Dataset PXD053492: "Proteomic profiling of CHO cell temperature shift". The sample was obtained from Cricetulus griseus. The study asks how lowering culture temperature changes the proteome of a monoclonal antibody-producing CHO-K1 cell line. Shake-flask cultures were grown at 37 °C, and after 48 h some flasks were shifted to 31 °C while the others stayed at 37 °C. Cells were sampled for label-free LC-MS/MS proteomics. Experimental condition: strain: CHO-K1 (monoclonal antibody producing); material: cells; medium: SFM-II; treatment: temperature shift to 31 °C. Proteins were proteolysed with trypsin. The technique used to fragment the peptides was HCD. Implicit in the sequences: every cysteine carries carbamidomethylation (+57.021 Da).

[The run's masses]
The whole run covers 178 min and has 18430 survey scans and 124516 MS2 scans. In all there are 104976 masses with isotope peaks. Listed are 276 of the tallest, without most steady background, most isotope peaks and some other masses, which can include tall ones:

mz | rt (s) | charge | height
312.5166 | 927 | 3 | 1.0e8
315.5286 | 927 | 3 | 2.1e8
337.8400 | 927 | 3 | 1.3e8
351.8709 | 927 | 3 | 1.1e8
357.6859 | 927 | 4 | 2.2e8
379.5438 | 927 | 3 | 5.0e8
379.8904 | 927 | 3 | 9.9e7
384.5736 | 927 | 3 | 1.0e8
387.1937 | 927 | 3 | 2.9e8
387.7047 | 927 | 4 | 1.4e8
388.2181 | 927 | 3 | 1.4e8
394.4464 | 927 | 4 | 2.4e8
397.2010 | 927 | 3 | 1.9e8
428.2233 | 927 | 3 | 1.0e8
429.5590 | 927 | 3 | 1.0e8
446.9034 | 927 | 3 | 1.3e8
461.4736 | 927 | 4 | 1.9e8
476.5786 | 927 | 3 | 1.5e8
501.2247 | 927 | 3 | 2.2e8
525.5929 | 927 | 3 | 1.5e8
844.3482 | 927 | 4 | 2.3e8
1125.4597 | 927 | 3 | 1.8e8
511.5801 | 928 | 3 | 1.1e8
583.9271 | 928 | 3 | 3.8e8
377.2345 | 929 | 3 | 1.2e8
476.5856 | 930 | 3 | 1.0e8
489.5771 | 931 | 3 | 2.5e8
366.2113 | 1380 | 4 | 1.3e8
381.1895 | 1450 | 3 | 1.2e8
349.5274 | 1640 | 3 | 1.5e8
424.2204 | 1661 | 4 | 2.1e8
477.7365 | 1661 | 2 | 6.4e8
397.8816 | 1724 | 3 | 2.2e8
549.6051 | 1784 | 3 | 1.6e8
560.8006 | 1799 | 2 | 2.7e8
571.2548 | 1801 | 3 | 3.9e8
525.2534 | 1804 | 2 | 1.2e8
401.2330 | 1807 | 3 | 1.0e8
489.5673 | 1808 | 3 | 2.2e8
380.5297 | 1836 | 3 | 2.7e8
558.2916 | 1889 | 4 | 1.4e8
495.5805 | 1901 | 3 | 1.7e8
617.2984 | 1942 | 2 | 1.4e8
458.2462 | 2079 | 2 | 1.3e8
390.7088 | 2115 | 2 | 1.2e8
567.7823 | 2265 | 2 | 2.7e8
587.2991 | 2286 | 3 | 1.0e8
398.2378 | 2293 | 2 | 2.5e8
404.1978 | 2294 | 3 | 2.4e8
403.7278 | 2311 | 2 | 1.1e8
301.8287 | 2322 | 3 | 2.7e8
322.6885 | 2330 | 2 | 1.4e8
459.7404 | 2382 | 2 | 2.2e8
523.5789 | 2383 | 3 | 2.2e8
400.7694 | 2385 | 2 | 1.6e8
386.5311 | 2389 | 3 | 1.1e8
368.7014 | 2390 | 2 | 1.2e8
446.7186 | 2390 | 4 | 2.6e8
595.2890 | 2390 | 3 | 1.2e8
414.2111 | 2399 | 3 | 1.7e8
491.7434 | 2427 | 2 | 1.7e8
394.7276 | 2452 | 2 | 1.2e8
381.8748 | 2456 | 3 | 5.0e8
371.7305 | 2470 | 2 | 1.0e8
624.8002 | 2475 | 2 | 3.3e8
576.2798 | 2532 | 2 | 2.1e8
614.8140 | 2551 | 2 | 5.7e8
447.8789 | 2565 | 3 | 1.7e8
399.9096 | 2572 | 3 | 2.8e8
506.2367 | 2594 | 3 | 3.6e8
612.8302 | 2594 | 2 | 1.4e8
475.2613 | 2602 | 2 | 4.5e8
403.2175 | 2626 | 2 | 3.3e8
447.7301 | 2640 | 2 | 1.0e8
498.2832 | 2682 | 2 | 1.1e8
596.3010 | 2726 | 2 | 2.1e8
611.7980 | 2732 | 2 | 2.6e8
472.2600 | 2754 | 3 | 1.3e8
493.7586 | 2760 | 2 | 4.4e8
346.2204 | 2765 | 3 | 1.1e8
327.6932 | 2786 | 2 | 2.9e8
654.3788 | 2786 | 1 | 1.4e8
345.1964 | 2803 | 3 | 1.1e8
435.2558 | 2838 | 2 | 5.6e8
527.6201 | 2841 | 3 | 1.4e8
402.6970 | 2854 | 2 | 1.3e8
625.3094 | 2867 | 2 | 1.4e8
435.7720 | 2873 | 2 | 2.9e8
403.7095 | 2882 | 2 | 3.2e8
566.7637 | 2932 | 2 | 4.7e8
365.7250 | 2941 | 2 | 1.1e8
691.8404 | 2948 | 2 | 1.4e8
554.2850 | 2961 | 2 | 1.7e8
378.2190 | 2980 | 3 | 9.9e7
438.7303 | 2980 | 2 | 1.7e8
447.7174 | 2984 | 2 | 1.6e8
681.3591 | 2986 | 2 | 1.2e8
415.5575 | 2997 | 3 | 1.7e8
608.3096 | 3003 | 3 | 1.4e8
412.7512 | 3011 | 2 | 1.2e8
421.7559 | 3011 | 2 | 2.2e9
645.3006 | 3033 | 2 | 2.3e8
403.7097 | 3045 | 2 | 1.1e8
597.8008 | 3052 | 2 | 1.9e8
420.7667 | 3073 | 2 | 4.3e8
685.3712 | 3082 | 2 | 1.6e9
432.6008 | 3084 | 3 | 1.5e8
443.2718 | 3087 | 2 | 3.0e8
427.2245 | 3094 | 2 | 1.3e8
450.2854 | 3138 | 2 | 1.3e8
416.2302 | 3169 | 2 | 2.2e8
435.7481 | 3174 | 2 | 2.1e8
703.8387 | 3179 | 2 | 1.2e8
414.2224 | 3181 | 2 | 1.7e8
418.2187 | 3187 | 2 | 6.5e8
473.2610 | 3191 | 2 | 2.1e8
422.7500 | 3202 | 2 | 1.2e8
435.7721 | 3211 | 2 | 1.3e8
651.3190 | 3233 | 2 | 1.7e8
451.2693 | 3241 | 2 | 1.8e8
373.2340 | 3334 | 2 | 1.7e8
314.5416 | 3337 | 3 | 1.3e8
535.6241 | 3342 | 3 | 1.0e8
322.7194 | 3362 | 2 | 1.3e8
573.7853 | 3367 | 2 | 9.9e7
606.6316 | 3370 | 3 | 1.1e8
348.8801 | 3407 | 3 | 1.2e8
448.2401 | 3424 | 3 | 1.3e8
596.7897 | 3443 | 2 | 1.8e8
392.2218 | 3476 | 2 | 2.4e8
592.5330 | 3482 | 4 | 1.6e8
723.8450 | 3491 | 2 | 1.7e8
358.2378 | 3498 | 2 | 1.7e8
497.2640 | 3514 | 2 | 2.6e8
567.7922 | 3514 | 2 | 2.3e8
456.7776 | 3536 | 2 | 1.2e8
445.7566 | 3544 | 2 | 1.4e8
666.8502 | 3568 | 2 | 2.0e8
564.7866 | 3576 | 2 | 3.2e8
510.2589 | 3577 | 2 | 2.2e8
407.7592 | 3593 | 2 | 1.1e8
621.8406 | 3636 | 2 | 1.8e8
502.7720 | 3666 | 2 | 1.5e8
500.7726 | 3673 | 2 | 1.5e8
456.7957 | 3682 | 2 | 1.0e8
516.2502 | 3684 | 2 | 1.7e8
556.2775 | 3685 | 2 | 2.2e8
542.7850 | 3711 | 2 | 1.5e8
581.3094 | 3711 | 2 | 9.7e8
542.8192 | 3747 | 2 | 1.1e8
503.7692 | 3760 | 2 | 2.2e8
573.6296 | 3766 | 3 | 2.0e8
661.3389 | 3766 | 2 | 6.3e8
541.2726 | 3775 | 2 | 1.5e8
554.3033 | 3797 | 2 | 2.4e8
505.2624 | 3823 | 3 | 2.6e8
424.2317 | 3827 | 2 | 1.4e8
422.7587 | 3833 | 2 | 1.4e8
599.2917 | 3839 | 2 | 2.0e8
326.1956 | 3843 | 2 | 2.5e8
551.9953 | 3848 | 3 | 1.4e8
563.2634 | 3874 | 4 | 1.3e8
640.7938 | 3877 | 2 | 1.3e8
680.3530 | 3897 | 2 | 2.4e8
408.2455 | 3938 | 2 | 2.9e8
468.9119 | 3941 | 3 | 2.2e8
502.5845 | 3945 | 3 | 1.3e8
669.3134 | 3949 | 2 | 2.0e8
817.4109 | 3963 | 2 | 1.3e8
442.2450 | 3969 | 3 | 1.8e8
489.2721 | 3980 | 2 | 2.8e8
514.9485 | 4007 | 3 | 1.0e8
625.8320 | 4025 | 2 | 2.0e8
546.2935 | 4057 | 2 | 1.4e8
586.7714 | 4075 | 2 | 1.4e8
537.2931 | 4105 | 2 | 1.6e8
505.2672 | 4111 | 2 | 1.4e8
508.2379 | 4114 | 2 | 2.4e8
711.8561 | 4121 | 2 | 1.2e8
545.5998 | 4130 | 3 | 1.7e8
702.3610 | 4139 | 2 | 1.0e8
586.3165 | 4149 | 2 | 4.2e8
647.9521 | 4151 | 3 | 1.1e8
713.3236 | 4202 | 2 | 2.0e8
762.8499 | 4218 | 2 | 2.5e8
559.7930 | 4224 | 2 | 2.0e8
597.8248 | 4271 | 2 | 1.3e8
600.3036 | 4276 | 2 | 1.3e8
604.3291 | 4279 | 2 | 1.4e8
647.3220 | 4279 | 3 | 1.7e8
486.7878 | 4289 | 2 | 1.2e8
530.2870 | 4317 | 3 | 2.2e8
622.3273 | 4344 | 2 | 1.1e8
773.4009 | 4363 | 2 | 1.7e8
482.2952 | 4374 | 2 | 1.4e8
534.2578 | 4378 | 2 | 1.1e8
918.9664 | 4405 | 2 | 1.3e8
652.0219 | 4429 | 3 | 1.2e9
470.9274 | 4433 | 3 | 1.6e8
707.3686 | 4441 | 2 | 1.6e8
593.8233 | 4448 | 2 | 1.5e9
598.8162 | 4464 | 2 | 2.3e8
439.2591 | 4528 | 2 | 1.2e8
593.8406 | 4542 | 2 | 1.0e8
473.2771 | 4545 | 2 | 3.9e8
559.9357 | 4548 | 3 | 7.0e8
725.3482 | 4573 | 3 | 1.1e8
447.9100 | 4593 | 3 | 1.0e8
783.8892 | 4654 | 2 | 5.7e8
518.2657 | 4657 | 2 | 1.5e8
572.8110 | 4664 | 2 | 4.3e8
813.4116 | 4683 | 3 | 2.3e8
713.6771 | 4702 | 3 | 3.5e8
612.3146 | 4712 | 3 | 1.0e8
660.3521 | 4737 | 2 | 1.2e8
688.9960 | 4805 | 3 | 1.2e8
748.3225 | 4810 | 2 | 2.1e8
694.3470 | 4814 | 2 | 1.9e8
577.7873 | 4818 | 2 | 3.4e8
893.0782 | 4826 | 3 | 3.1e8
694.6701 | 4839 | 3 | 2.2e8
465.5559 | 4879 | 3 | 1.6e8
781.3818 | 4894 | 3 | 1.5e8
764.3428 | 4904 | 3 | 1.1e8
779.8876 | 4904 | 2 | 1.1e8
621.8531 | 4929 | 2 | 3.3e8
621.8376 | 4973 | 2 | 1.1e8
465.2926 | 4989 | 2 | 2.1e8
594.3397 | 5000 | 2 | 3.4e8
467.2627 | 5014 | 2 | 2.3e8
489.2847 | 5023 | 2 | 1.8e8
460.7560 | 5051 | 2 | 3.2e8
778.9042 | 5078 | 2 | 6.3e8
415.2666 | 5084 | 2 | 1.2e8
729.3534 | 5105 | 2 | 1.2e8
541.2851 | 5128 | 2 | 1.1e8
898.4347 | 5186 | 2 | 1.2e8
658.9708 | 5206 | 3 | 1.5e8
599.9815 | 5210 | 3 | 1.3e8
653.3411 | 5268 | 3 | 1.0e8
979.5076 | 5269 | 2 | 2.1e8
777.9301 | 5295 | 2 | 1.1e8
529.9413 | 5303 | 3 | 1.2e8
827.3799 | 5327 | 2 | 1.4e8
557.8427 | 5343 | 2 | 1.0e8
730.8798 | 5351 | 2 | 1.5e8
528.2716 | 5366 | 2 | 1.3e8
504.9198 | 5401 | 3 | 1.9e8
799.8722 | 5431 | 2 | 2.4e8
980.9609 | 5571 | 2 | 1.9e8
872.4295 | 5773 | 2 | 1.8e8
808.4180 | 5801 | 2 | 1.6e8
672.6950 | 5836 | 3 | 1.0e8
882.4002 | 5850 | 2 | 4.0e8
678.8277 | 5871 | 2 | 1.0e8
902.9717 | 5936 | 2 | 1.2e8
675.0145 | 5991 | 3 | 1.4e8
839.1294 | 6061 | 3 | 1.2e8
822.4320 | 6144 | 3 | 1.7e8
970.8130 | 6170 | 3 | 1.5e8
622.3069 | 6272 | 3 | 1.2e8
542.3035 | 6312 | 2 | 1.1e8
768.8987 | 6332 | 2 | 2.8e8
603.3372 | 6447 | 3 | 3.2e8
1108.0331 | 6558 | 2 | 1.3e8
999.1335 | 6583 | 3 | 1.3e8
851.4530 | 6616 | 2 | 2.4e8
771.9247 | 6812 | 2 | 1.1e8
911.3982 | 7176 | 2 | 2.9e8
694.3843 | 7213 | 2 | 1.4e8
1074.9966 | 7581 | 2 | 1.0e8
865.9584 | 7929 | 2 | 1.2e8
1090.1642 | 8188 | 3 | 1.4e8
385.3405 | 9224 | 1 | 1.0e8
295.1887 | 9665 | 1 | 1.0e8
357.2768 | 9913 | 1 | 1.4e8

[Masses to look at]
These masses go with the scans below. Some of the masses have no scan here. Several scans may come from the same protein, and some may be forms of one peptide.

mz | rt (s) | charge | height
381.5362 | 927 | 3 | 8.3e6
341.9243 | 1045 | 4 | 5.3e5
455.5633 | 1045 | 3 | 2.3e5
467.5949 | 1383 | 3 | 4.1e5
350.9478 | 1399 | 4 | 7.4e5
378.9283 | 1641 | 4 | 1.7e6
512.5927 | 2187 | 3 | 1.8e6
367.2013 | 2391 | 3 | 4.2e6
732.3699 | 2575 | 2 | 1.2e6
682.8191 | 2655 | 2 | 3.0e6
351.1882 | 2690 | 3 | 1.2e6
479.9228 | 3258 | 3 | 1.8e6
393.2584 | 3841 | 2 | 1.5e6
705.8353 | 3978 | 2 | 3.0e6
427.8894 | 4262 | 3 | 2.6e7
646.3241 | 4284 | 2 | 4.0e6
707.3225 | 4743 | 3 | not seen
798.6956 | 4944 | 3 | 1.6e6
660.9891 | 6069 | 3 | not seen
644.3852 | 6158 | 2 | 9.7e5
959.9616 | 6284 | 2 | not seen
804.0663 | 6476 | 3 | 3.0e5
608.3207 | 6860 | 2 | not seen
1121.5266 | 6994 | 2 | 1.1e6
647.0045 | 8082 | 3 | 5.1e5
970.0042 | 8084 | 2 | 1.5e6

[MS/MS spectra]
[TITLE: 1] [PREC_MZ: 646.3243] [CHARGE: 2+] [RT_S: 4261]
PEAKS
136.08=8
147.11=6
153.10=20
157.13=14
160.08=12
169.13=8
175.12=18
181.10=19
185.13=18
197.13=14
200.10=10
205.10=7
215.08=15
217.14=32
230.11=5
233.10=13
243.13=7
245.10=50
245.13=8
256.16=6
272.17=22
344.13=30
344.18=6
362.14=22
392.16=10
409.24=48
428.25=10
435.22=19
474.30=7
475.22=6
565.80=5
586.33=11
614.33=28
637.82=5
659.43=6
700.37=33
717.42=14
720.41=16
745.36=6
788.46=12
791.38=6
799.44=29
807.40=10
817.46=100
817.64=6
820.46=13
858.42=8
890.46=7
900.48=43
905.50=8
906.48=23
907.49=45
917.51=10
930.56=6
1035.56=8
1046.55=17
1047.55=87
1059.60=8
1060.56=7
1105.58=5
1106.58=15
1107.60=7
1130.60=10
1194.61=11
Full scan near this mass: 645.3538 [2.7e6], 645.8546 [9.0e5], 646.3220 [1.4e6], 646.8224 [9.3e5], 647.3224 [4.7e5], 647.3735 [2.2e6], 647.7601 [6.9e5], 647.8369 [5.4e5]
Top hit: PM[+15.9949]FTVNTNVPR
ID confidence: 99%
Protein: Macrophage migration inhibitory factor (Mif, G3HY08)
Matched peaks:
175.12,y1
272.17,y2
586.33,y5
700.37,y6
799.44,y7
900.48,y8
1047.55,y9
1194.61,y10
245.10,b2
392.16,b3
181.10,b2-CH4SO
614.33,precursor-CH4SO++
637.82,precursor-NH3++

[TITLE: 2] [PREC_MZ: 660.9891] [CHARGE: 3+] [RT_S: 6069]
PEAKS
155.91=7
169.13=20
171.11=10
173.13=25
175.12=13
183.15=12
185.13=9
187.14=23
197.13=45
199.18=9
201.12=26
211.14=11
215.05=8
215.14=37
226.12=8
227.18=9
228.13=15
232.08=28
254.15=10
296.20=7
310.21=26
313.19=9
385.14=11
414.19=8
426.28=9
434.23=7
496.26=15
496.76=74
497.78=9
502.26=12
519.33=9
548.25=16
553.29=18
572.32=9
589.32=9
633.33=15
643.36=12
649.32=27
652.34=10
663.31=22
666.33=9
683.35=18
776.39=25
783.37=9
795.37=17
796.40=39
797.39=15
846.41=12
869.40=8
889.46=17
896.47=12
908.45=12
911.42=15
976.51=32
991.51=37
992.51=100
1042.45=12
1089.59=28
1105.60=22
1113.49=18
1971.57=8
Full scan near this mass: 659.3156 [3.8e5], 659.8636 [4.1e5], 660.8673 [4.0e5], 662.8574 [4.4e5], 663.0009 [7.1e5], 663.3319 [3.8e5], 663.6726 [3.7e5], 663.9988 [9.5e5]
Top hit: LNQAGAQIAAMDFPEFEK selected as M+1
ID confidence: 90%
Protein: single-stranded DNA cytosine deaminase (Apobec3b, G3I2J2)
Matched peaks:
649.32,y5
796.40,y6
911.42,y7
1042.45,y8
1113.49,y9
228.13,b2
683.35,b7
548.25,y9-H2O++
666.33,b7-NH3

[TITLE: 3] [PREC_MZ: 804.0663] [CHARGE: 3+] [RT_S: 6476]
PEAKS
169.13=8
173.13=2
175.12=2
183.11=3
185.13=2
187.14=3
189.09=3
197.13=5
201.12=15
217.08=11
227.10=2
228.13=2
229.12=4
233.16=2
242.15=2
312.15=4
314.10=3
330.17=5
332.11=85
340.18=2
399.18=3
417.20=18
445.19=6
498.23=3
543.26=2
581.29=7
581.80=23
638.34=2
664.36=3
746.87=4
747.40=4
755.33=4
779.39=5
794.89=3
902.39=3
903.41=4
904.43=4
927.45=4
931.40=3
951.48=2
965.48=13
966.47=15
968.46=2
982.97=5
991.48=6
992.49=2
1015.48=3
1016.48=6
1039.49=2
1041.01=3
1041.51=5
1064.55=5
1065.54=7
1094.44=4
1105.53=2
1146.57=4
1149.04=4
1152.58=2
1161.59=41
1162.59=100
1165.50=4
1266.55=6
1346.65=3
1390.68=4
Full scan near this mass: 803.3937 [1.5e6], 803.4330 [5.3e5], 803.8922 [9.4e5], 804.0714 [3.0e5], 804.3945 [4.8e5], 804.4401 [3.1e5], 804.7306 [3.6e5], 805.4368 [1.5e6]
Top hit: LSEVQNMASEEKLEQLLSSM[+15.9949]K
ID confidence: 90%
Protein: Isocitrate dehydrogenase [NAD] subunit, mitochondrial (Idh3b, G3H450)
Matched peaks:
581.29,y5
951.48,y8
1064.55,y9
927.45,y16++
991.48,y17++
1041.01,y18++
1105.53,y19++
1149.04,y20++
201.12,b2
330.17,b3
1346.65,b12
794.89,b14++
982.97,y17-NH3++
183.11,b2-H2O
312.15,b3-H2O
173.13,a2
1041.51,y18++ iso1
1065.54,y9 iso1
Probably co-isolated: TDDIPVWDQEFLK [z=2] - b2 217.08, b3 332.11, b4 445.19, y6 779.39, y7 965.48, y9 1161.59

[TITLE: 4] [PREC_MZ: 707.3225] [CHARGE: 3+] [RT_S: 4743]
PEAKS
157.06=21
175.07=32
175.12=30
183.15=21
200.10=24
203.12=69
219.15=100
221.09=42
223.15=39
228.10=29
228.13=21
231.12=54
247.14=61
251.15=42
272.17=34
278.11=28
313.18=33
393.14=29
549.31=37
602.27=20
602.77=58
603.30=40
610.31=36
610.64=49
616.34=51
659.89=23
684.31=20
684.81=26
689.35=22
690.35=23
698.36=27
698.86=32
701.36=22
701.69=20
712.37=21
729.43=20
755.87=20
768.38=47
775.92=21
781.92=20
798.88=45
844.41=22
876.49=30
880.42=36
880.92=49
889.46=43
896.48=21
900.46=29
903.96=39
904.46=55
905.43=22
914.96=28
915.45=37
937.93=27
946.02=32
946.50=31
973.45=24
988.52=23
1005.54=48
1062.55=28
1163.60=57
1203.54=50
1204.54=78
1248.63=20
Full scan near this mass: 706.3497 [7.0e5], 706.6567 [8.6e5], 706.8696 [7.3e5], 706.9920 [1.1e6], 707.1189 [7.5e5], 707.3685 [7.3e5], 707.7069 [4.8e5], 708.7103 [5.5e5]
Top hit: SSADYSNFDQEFLSEKPR
ID confidence: 99%
Protein: protein kinase C (Prkcd, A0A9J7F2F1)
Matched peaks:
175.12,y1
272.17,y2
616.34,y5
729.43,y6
876.49,y7
1005.54,y8
1248.63,y10
698.36,y11++
798.88,y13++
880.42,y14++
937.93,y15++
973.45,y16++
175.07,b2
988.52,y8-NH3
689.35,y11-H2O++
157.06,b2-H2O
228.10,b3-H2O
698.86,y11++ iso1
880.92,y14++ iso1

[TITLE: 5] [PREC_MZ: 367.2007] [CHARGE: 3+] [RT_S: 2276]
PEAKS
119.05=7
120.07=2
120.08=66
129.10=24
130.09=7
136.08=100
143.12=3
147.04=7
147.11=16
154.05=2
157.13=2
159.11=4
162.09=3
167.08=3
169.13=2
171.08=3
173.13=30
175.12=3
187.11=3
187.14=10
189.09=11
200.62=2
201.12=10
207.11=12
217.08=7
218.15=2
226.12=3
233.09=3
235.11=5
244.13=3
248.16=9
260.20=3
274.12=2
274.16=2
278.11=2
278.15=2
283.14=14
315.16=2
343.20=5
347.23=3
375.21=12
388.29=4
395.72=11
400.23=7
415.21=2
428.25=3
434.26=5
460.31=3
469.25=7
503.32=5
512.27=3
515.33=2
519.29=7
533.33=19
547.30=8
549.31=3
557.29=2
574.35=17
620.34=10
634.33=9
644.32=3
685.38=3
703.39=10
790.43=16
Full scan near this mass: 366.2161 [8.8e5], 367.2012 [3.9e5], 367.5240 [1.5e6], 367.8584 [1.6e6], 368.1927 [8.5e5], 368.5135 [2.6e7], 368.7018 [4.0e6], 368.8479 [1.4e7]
Top hit: NYRISGVYK
ID confidence: 95%
Protein: Angiopoietin-related protein 7 (Angptl7, A0A061IK82)
Matched peaks:
147.11,y1
278.11,b2
547.30,b4
274.16,b4++
634.33,b5
790.43,b7
395.72,b7++
129.10,y1-H2O
130.09,y1-NH3
226.12,internal SGV-H2O
244.13,internal SGV
136.08,imm. Y

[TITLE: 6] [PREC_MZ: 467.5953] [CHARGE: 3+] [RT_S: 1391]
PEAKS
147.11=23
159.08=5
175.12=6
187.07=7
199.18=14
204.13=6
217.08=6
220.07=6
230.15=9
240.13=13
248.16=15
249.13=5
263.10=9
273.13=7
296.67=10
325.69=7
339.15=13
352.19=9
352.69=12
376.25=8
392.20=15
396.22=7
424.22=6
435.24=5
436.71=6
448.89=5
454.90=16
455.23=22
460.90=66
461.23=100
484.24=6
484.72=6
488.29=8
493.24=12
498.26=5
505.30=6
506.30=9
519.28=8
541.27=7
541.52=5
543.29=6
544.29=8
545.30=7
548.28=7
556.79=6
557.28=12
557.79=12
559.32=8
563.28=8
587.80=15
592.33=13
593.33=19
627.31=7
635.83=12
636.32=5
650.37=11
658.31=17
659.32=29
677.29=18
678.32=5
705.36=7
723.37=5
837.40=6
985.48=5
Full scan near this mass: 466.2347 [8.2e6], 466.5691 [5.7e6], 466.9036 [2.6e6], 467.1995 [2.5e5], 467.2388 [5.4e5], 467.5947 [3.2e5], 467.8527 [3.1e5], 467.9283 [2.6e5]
Top hit: LIHGVNHAAGQVGK
ID confidence: 90%
Protein: Suprabasin (Sbsn, A0A9J7K1L0)
Matched peaks:
147.11,y1
204.13,y2
488.29,y5
559.32,y6
519.28,y11++
587.80,y12++
392.20,y12+++
635.83,y13-NH3++
199.18,a2

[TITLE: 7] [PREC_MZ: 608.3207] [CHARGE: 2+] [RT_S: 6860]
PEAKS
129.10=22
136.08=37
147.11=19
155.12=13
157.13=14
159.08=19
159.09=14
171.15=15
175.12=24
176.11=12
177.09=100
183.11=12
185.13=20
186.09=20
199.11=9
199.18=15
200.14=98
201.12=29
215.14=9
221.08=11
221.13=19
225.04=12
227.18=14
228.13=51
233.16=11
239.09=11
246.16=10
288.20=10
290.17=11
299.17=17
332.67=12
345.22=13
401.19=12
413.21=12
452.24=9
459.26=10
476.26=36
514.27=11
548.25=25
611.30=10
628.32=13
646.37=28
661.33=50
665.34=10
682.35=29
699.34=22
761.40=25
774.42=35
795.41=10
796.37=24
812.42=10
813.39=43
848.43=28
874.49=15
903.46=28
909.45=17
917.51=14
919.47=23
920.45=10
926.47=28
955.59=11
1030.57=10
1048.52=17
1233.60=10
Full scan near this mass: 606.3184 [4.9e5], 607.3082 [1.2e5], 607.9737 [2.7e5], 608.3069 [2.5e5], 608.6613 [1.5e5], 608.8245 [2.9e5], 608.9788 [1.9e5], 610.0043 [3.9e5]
Top hit: NIANPTAMLLSA
ID confidence: 99%
Protein: Isocitrate dehydrogenase [NAD] subunit, mitochondrial (Idh3b, G3H450)
Matched peaks:
177.09,y2
290.17,y3
228.13,b2
299.17,b3
413.21,b4
682.35,b7
813.39,b8
926.47,b9
159.08,y2-H2O
796.37,b8-NH3
909.45,b9-NH3
200.14,a2
401.19,internal PTAM
514.27,internal PTAML

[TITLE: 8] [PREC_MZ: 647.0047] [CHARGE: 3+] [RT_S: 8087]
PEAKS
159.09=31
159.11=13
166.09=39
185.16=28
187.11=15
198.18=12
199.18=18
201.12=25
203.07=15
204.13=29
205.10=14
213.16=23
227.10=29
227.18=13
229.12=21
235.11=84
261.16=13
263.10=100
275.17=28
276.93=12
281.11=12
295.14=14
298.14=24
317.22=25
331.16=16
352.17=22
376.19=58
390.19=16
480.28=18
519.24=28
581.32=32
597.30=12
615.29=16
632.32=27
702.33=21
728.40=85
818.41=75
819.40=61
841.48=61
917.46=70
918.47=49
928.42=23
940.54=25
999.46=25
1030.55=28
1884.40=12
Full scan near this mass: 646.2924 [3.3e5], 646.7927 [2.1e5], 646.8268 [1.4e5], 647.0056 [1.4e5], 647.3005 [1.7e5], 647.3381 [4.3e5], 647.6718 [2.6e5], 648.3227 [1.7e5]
Top hit: LDSGELSPEAVLFTYLGK
ID confidence: 99%
Protein: Fatty-acid amide hydrolase 1 (Faah, G3GYM8)
Matched peaks:
204.13,y2
317.22,y3
159.11,y3++
480.28,y4
581.32,y5
728.40,y6
841.48,y7
940.54,y8
229.12,b2
615.29,b6
702.33,b7
928.42,b9
999.46,b10
187.11,y2-NH3
298.14,b3-H2O
201.12,a2

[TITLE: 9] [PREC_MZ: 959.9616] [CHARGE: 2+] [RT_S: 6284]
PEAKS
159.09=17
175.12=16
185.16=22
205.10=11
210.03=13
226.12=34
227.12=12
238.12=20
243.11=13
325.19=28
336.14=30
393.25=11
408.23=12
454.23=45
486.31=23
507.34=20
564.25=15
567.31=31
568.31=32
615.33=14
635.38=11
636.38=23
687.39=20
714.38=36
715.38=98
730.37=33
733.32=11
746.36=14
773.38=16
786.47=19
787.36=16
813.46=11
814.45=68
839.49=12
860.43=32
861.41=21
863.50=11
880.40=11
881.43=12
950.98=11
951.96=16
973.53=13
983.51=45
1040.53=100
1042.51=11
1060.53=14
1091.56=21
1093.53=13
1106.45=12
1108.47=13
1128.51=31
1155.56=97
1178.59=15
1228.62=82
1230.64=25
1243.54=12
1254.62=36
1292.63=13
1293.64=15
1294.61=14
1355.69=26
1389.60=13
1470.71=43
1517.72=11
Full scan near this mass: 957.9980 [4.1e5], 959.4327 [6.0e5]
Top hit: FGMLDTVDGPGVEDTPLR
ID confidence: 99%
Protein: Myosin phosphatase Rho-interacting protein (Mprip, A0A9J7GDH0)
Matched peaks:
175.12,y1
486.31,y4
730.37,y6
983.51,y9
1040.53,y10
1155.56,y11
1254.62,y12
1355.69,y13
1470.71,y14
205.10,b2
336.14,b3
564.25,b5
746.36,b7-H2O
950.98,precursor-H2O++

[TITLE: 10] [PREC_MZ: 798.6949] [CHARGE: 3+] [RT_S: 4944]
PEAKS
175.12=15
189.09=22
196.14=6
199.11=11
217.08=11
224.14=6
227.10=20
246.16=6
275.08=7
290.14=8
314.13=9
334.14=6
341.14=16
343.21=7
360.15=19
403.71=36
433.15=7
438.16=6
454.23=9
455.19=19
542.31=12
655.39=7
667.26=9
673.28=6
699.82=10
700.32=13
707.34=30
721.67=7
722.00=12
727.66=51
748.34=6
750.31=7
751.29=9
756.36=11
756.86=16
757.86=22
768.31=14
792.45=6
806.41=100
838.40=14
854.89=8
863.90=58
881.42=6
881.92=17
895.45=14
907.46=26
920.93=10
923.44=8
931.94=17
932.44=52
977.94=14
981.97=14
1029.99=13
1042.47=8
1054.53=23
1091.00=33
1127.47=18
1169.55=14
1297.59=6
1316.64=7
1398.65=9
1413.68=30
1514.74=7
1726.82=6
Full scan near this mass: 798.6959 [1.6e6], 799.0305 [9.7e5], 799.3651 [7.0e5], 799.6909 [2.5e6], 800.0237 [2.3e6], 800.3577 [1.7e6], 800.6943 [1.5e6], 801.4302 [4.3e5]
Top hit: GTNCVTSYLTDCETHLAQAPR
ID confidence: 90%
Protein: Fatty-acid amide hydrolase 1 (Faah, G3GYM8)
Matched peaks:
175.12,y1
343.21,y3
542.31,y5
655.39,y6
792.45,y7
1297.59,y11
1398.65,y12
699.82,y12++
756.36,y13++
881.42,y15++
931.94,y16++
433.15,b4
454.23,y4-NH3
923.44,y16-NH3++
700.32,y12++ iso1
756.86,y13++ iso1
Probably co-isolated: DTPENNPDTPFDFTPENYKR [z=3] - b2 217.08, b3 314.13, b7 768.31, y6 806.41, y7 907.46, y8 1054.53, y9 1169.55, y11 1413.68

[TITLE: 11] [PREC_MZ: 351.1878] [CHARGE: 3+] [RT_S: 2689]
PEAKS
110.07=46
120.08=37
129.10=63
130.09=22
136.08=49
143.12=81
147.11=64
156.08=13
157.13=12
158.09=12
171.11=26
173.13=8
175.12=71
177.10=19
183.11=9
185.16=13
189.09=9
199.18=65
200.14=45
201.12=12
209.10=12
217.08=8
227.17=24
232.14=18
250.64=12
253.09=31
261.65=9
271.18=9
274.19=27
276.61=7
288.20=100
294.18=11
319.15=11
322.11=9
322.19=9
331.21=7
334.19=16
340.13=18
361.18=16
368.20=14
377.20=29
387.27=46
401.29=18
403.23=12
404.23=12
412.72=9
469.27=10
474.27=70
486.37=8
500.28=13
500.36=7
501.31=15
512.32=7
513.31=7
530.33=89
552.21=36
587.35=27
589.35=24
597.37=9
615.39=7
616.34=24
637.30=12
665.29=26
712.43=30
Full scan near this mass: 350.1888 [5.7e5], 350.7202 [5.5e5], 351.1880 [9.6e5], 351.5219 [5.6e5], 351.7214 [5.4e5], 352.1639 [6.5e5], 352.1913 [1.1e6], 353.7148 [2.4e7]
Top hit: SDHPDLVLR
ID confidence: 99%
Protein: single-stranded DNA cytosine deaminase (Apobec3b, G3I2J2)
Matched peaks:
175.12,y1
288.20,y2
387.27,y3
500.36,y4
615.39,y5
712.43,y6
340.13,b3
552.21,b5
276.61,b5++
665.29,b6
158.09,y1-NH3
271.18,y2-NH3
597.37,y5-H2O
322.11,b3-H2O
637.30,a6
110.07,imm. H

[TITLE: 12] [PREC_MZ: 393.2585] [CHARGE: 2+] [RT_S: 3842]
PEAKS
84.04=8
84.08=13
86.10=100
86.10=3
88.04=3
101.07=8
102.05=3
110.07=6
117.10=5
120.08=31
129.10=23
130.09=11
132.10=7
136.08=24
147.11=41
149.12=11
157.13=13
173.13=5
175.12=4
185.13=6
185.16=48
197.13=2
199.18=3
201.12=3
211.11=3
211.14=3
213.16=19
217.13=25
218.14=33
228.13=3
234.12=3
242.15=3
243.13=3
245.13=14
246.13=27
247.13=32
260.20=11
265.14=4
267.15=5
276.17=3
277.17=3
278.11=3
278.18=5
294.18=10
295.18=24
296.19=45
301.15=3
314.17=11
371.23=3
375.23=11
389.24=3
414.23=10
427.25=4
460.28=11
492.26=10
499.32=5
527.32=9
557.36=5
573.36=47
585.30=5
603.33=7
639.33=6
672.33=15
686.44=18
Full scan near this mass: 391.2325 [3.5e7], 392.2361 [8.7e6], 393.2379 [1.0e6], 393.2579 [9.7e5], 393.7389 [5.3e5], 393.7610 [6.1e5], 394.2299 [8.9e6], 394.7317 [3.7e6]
Top hit: VLLAELK
ID confidence: 95%
Protein: protein kinase C (Prkcd, A0A9J7F2F1)
Matched peaks:
147.11,y1
260.20,y2
389.24,y3
460.28,y4
573.36,y5
686.44,y6
213.16,b2
129.10,y1-H2O
130.09,y1-NH3
371.23,y3-H2O
278.18,y5-H2O++
185.16,a2
314.17,internal LAE
427.25,internal LLAE
84.04,imm. E-H2O
84.08,imm. K-NH3
86.10,imm. L/I
102.05,imm. E

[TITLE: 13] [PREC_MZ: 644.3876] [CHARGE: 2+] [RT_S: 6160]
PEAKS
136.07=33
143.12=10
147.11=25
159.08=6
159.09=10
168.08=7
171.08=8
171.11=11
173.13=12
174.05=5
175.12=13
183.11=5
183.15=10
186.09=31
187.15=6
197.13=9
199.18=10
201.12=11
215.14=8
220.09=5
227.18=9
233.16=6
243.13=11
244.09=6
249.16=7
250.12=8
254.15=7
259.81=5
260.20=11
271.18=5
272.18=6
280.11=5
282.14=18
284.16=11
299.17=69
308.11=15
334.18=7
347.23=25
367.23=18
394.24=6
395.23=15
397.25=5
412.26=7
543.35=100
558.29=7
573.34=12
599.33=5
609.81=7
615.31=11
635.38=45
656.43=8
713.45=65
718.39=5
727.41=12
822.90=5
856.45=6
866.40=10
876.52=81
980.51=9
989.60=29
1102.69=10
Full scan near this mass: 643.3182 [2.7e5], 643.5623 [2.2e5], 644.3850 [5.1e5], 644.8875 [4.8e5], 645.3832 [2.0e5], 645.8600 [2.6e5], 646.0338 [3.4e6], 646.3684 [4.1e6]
Top hit: QGLLYGIPVSLK
ID confidence: 99%
Protein: Fatty-acid amide hydrolase 1 (Faah, G3GYM8)
Matched peaks:
147.11,y1
260.20,y2
347.23,y3
543.35,y5
656.43,y6
713.45,y7
876.52,y8
989.60,y9
1102.69,y10
186.09,b2
299.17,b3
412.26,b4
168.08,b2-H2O
282.14,b3-NH3
394.24,b4-H2O
395.23,b4-NH3
558.29,b5-NH3
615.31,b6-NH3
727.41,b7-H2O
271.18,a3
635.38,precursor-H2O++
143.12,internal GL-CO
171.11,internal GL
173.13,internal SL-CO
183.11,internal SL-H2O
197.13,internal PV
199.18,internal LL-CO
201.12,internal SL
227.18,internal LL
284.16,internal PVS
367.23,internal GIPV
136.07,imm. Y

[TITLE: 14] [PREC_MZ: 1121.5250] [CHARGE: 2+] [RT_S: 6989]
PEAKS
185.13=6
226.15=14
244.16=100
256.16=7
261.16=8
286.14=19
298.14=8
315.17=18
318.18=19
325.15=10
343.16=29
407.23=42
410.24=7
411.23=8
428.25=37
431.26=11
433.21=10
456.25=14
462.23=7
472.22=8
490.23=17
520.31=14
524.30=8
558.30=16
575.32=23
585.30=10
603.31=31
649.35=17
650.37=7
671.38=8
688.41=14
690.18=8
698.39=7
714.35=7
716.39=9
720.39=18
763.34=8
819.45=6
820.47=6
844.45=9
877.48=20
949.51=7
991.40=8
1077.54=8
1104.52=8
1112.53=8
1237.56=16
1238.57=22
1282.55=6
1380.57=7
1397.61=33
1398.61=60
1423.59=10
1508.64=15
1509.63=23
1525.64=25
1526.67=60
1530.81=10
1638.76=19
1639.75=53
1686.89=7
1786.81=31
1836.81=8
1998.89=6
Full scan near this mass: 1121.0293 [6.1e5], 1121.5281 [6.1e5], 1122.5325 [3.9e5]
Top hit: LGDGLFLQ[+0.9840]CCEEVAELYPK
ID confidence: 70%
Also possible: LGDGLFLQCCEEVAELYPK selected as M+1 - 25%
A deamidated peptide is hard to tell from a heavier isotope of the unmodified one.
Protein: Isocitrate dehydrogenase [NAD] subunit, mitochondrial (Idh3b, G3H450)
Matched peaks (top candidate):
244.16,y2
407.23,y3
520.31,y4
649.35,y5
720.39,y6
819.45,y7
1077.54,y9
1237.56,y10
1397.61,y11
1526.67,y12
1639.75,y13
1786.81,y14
286.14,b3
343.16,b4
456.25,b5
603.31,b6
716.39,b7
1423.59,b12
1998.89,b17
226.15,y2-H2O
1380.57,y11-NH3
1508.64,y12-H2O
1509.63,y12-NH3
325.15,b4-H2O
585.30,b6-H2O
698.39,b7-H2O
315.17,a4
428.25,a5
575.32,a6
688.41,a7
1112.53,precursor-H2O++
261.16,internal LF
318.18,internal GLF
433.21,internal DGLF
1238.57,y10 iso1

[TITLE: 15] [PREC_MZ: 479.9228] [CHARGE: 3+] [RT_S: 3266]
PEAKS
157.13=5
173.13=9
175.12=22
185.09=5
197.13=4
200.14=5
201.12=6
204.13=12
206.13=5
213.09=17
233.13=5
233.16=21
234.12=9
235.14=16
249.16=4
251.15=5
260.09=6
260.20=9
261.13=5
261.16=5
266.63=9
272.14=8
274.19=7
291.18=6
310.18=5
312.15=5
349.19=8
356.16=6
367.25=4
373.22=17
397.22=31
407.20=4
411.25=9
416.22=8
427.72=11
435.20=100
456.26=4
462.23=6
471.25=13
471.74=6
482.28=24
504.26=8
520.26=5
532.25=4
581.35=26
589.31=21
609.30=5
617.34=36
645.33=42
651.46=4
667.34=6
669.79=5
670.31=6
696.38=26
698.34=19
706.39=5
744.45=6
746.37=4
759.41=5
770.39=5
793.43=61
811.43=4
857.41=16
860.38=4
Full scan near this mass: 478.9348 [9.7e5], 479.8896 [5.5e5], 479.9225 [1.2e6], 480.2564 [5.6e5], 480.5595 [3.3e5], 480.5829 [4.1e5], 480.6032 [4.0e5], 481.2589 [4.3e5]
Top hit: RDYPLPDVAHVR
ID confidence: 99%
Protein: Cytochrome c oxidase subunit 4 (LOC100770670, G3GRW1)
Matched peaks:
175.12,y1
274.19,y2
411.25,y3
206.13,y3++
482.28,y4
581.35,y5
291.18,y5++
696.38,y6
793.43,y7
397.22,y7++
272.14,b2
435.20,b3
532.25,b4
266.63,b4++
645.33,b5
857.41,b7
233.13,y4-NH3++
407.20,a3
617.34,a5
185.09,internal PD-CO
213.09,internal PD
312.15,internal PDV

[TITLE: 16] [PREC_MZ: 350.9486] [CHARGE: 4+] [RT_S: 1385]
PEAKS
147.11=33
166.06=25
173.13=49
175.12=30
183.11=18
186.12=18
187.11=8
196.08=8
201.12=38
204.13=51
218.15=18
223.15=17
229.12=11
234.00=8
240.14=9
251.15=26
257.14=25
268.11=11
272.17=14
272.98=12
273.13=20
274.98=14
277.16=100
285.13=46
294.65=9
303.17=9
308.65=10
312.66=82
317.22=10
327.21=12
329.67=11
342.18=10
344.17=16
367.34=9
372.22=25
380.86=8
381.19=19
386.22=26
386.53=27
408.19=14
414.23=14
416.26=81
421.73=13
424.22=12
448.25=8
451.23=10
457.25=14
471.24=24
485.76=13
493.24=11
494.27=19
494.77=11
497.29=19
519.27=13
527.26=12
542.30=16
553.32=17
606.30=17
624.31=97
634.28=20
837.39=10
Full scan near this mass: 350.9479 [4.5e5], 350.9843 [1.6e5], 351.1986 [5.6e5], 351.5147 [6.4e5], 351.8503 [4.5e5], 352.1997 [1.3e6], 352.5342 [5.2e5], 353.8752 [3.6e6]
The same neutral mass as scan 6, at another charge and at about the same time. Shared peaks include that scan's y1, y2 and y11++.
Top hit: LIHGVNHAAGQVGK
ID confidence: 99%
Protein: Suprabasin (Sbsn, A0A9J7K1L0)
Matched peaks:
147.11,y1
204.13,y2
519.27,y11++
386.22,b7++
421.73,b8++
457.25,b9++
485.76,b10++
186.12,y2-H2O
187.11,y2-NH3
414.23,y4-NH3
542.30,y6-NH3
448.25,b9-H2O++

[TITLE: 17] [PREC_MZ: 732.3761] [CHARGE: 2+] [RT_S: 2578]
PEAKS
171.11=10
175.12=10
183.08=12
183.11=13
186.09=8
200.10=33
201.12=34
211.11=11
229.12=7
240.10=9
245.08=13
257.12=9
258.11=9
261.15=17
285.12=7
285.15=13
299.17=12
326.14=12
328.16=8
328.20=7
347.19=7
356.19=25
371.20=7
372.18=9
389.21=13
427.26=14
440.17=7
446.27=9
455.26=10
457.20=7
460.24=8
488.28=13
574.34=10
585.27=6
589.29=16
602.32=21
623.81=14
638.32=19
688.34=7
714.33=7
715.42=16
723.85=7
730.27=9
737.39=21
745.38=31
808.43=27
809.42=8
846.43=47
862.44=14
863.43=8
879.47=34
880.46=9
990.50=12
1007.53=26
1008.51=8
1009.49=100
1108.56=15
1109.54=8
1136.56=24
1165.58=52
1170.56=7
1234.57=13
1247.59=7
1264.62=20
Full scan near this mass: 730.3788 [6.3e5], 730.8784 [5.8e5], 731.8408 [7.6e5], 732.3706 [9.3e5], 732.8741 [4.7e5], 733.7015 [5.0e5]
Top hit: VAQGVYTGVNQAEK
ID confidence: 99%
Protein: Suprabasin (Sbsn, A0A9J7K1L0)
Matched peaks:
347.19,y3
589.29,y5
745.38,y7
846.43,y8
1009.49,y9
1108.56,y10
1165.58,y11
171.11,b2
299.17,b3
356.19,b4
455.26,b5
638.32,y12-H2O++
328.20,a4
427.26,a5
723.85,precursor-NH3++
257.12,internal AQG
285.15,internal QGV
372.18,internal TGVN

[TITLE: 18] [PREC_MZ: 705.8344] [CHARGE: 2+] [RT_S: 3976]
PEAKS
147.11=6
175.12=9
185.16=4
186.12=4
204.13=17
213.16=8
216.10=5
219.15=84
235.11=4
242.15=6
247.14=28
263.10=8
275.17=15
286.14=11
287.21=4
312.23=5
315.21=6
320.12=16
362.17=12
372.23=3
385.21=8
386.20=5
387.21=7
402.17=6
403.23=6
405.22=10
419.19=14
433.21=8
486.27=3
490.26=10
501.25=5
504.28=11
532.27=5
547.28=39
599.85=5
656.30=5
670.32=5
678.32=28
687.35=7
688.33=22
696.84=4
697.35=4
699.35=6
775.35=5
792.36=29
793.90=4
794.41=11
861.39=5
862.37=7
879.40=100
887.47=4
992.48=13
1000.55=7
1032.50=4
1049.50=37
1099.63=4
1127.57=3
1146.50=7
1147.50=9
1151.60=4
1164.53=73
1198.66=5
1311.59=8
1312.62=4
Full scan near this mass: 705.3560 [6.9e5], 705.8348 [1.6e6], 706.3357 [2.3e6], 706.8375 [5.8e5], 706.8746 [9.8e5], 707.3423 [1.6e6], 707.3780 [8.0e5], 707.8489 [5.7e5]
Top hit: VFDGLSNMGSQAGK
ID confidence: 99%
Protein: Suprabasin (Sbsn, A0A9J7K1L0)
Matched peaks:
147.11,y1
204.13,y2
275.17,y3
403.23,y4
490.26,y5
547.28,y6
678.32,y7
792.36,y8
879.40,y9
992.48,y10
1049.50,y11
1164.53,y12
1311.59,y13
656.30,y13++
247.14,b2
362.17,b3
419.19,b4
532.27,b5
186.12,y2-H2O
386.20,y4-NH3
775.35,y8-NH3
861.39,y9-H2O
862.37,y9-NH3
1147.50,y12-NH3
219.15,a2
504.28,a5
696.84,precursor-H2O++
216.10,internal SQ
235.11,internal FD-CO
263.10,internal FD
286.14,internal DGL
320.12,internal FDG
433.21,internal FDGL

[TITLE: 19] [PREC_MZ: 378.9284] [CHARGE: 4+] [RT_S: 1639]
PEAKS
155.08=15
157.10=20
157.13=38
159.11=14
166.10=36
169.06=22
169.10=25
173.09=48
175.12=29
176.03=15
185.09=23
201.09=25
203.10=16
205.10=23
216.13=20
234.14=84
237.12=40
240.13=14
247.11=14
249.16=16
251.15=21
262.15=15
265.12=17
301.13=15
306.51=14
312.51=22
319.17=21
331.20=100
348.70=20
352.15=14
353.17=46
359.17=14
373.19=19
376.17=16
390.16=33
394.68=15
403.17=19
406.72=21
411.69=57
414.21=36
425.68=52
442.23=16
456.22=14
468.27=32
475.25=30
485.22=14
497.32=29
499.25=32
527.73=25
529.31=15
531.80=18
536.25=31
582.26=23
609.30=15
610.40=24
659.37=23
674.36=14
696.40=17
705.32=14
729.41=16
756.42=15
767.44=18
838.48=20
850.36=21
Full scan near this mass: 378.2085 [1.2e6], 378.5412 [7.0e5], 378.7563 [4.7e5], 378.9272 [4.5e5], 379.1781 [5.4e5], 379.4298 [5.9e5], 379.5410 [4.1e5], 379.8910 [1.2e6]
Top hit: FGQDGHHAFGQPSK
ID confidence: 90%
Protein: Suprabasin (Sbsn, A0A9J7K1L0)
Matched peaks:
234.14,y2
331.20,y3
166.10,y3++
205.10,b2
390.16,b7++
850.36,b8
425.68,b8++
527.73,b10++
352.15,b10+++
216.13,y2-H2O
157.10,y3-H2O++
442.23,y4-NH3
499.25,y5-NH3
582.26,y11-NH3++

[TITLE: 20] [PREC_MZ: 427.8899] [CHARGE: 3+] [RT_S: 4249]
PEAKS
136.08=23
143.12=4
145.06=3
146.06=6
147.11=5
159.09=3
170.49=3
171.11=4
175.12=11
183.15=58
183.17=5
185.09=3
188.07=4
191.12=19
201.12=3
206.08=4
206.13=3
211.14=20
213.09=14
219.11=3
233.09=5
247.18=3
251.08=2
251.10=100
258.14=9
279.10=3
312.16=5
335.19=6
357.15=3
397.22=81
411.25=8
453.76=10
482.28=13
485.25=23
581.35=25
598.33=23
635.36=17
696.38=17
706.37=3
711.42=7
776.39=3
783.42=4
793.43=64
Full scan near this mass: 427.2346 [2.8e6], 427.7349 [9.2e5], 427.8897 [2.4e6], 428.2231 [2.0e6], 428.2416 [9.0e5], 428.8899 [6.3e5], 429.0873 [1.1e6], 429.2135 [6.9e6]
Relative to scan 15, the neutral mass is about 156.10 Da lighter. The peaks in common include that scan's y1, y3, y3++, y4, y5, y6, y7 and y7++. Shifted by that mass: that scan's b3 to 279.10 (b2 here).
Top hit: DYPLPDVAHVR
ID confidence: 99%
Protein: Cytochrome c oxidase subunit 4 (LOC100770670, G3GRW1)
Matched peaks:
175.12,y1
411.25,y3
206.13,y3++
482.28,y4
581.35,y5
696.38,y6
793.43,y7
397.22,y7++
453.76,y8++
335.19,y9+++
279.10,b2
776.39,y7-NH3
251.10,a2
143.12,internal VA-CO
171.11,internal VA
183.15,internal PL-CO
185.09,internal PD-CO
211.14,internal PL
213.09,internal PD
312.16,internal PDV
136.08,imm. Y
Probably co-isolated: SGLIFYR [z=2] - b2 145.06, b3 258.14, y3 485.25, y4 598.33, y5 711.42

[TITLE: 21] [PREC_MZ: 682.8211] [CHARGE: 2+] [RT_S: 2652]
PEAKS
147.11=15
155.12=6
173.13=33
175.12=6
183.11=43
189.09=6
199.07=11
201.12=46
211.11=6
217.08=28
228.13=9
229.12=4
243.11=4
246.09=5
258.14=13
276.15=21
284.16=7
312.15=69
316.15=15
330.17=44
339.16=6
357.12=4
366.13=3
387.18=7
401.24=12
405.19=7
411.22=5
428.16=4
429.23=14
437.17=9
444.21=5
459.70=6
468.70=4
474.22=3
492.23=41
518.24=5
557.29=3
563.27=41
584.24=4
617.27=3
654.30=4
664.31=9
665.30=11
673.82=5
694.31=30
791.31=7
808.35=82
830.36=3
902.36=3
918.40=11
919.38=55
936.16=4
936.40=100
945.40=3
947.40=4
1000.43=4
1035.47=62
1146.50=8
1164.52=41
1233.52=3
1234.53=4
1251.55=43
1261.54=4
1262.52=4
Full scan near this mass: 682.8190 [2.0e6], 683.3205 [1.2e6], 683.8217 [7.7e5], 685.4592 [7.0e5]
Relative to scan 3, this peptide measures about 1045.55 Da lighter. Shared peaks include scan 3's b2 and b3. Shifted by that mass, divided by the ion's charge: that scan's y18++ to 518.24 (y9++ here).
Top hit: LSEVQNMASEEK
ID confidence: 99%
Protein: Isocitrate dehydrogenase [NAD] subunit, mitochondrial (Idh3b, G3H450)
Matched peaks:
147.11,y1
276.15,y2
405.19,y3
492.23,y4
563.27,y5
694.31,y6
808.35,y7
936.40,y8
1035.47,y9
518.24,y9++
1164.52,y10
1251.55,y11
201.12,b2
330.17,b3
429.23,b4
557.29,b5
258.14,y2-H2O
387.18,y3-H2O
474.22,y4-H2O
791.31,y7-NH3
918.40,y8-H2O
919.38,y8-NH3
459.70,y8-H2O++
1146.50,y10-H2O
1234.53,y11-NH3
617.27,y11-H2O++
183.11,b2-H2O
312.15,b3-H2O
411.22,b4-H2O
654.30,b6-NH3
173.13,a2
401.24,a4
673.82,precursor-H2O++
189.09,internal SE-CO
199.07,internal SE-H2O
211.11,internal EV-H2O
217.08,internal SE
228.13,internal VQ
229.12,internal EV
243.11,internal QN
246.09,internal NM
316.15,internal SEV
444.21,internal SEVQ

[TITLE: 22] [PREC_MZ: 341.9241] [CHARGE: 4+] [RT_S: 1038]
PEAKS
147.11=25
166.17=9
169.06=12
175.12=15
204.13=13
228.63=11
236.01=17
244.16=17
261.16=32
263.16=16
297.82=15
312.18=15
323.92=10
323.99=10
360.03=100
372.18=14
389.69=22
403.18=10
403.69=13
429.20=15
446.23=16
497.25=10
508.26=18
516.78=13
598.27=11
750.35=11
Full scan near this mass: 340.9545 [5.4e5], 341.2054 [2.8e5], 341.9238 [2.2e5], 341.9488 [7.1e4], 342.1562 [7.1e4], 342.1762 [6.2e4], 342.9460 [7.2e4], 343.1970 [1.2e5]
Top hit: FGQGAHHALGQGGK
ID confidence: 99%
Protein: Suprabasin (Sbsn, A0A9J7K1L0)
Matched peaks:
147.11,y1
204.13,y2
261.16,y3
446.23,y5
516.78,y11++
598.27,b6
403.69,b8++
372.18,y4-NH3
429.20,y5-NH3
508.26,y11-NH3++

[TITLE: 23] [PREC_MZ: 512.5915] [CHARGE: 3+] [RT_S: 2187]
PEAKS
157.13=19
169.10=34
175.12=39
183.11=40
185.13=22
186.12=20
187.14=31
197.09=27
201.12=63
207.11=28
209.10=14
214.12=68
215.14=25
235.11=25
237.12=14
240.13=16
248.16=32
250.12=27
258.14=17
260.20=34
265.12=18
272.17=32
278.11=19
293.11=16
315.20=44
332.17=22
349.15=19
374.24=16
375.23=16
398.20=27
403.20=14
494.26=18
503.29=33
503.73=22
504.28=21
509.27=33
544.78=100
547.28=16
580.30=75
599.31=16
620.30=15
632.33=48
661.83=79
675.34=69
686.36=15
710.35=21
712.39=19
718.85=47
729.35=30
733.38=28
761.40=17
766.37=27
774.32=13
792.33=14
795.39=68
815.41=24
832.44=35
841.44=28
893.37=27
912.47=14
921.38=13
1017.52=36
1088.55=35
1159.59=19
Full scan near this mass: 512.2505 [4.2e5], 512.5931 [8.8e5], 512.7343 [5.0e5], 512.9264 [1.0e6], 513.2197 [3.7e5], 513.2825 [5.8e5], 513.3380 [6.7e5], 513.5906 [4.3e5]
Top hit: VNYAAGQAEKEVEK
ID confidence: 99%
Protein: Suprabasin (Sbsn, A0A9J7K1L0)
Matched peaks:
375.23,y3
761.40,y6
832.44,y7
1017.52,y9
509.27,y9++
1088.55,y10
544.78,y10++
1159.59,y11
580.30,y11++
661.83,y12++
718.85,y13++
214.12,b2
258.14,y2-H2O
815.41,y7-NH3
710.35,y13-NH3++
197.09,b2-NH3
186.12,a2
349.15,internal NYA

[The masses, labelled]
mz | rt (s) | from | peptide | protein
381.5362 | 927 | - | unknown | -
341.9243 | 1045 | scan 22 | FGQGAHHALGQGGK | Sbsn
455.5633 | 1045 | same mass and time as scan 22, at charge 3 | FGQGAHHALGQGGK | Sbsn
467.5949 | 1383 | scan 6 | LIHGVNHAAGQVGK | Sbsn
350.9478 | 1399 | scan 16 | LIHGVNHAAGQVGK | Sbsn
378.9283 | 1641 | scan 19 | FGQDGHHAFGQPSK | Sbsn
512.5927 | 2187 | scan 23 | VNYAAGQAEKEVEK | Sbsn
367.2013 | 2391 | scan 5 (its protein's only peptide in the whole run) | NYRISGVYK | Angptl7 (rests on one peptide)
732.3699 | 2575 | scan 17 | VAQGVYTGVNQAEK | Sbsn
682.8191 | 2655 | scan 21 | LSEVQNMASEEK | Idh3b
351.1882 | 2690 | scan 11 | SDHPDLVLR | Apobec3b
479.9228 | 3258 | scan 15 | RDYPLPDVAHVR | Cytochrome c oxidase subunit 4 (G3GRW1)
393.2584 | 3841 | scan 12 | VLLAELK | Prkcd
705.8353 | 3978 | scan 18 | VFDGLSNMGSQAGK | Sbsn
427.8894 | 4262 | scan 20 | DYPLPDVAHVR | Cytochrome c oxidase subunit 4 (G3GRW1)
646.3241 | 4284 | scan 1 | PM[+15.9949]FTVNTNVPR | Mif
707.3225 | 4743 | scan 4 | SSADYSNFDQEFLSEKPR | Prkcd
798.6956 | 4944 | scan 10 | GTNCVTSYLTDCETHLAQAPR | Faah
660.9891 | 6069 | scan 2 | LNQAGAQIAAMDFPEFEK selected as M+1 | Apobec3b
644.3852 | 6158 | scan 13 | QGLLYGIPVSLK | Faah
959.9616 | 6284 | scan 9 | FGMLDTVDGPGVEDTPLR | Mprip
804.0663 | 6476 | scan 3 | LSEVQNMASEEKLEQLLSSM[+15.9949]K | Idh3b
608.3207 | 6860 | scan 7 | NIANPTAMLLSA | Idh3b
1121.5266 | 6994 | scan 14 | LGDGLFLQ[+0.9840]CCEEVAELYPK (uncertain) | Idh3b
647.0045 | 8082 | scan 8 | LDSGELSPEAVLFTYLGK | Faah
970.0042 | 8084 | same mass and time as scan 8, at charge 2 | LDSGELSPEAVLFTYLGK | Faah

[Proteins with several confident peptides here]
- Scans 2 and 11: 2 peptides of single-stranded DNA cytosine deaminase (Apobec3b, G3I2J2). These scans cover residues 161-178 and 312-320 of its 413 residues.
- Scans 3, 7, 14 and 21: 4 peptides of Isocitrate dehydrogenase [NAD] subunit, mitochondrial (Idh3b, G3H450). These scans cover residues 85-105, 224-242 and 318-329 of its 385 residues.
- Scans 4 and 12: 2 peptides of protein kinase C (Prkcd, A0A9J7F2F1). These scans cover residues 389-395 and 652-669 of its 702 residues.
- Scans 6, 16, 17, 18, 19, 22 and 23: 6 peptides of Suprabasin (Sbsn, A0A9J7K1L0). These scans cover residues 68-81, 104-117, 195-208, 267-280, 467-480 and 489-502 of its 587 residues.
- Scans 8, 10 and 13: 3 peptides of Fatty-acid amide hydrolase 1 (Faah, G3GYM8). These scans cover residues 86-103 and 110-142 of its 579 residues.
- Scans 15 and 20: 2 peptides of Cytochrome c oxidase subunit 4 (LOC100770670, G3GRW1). These scans cover residues 42-53 of its 169 residues.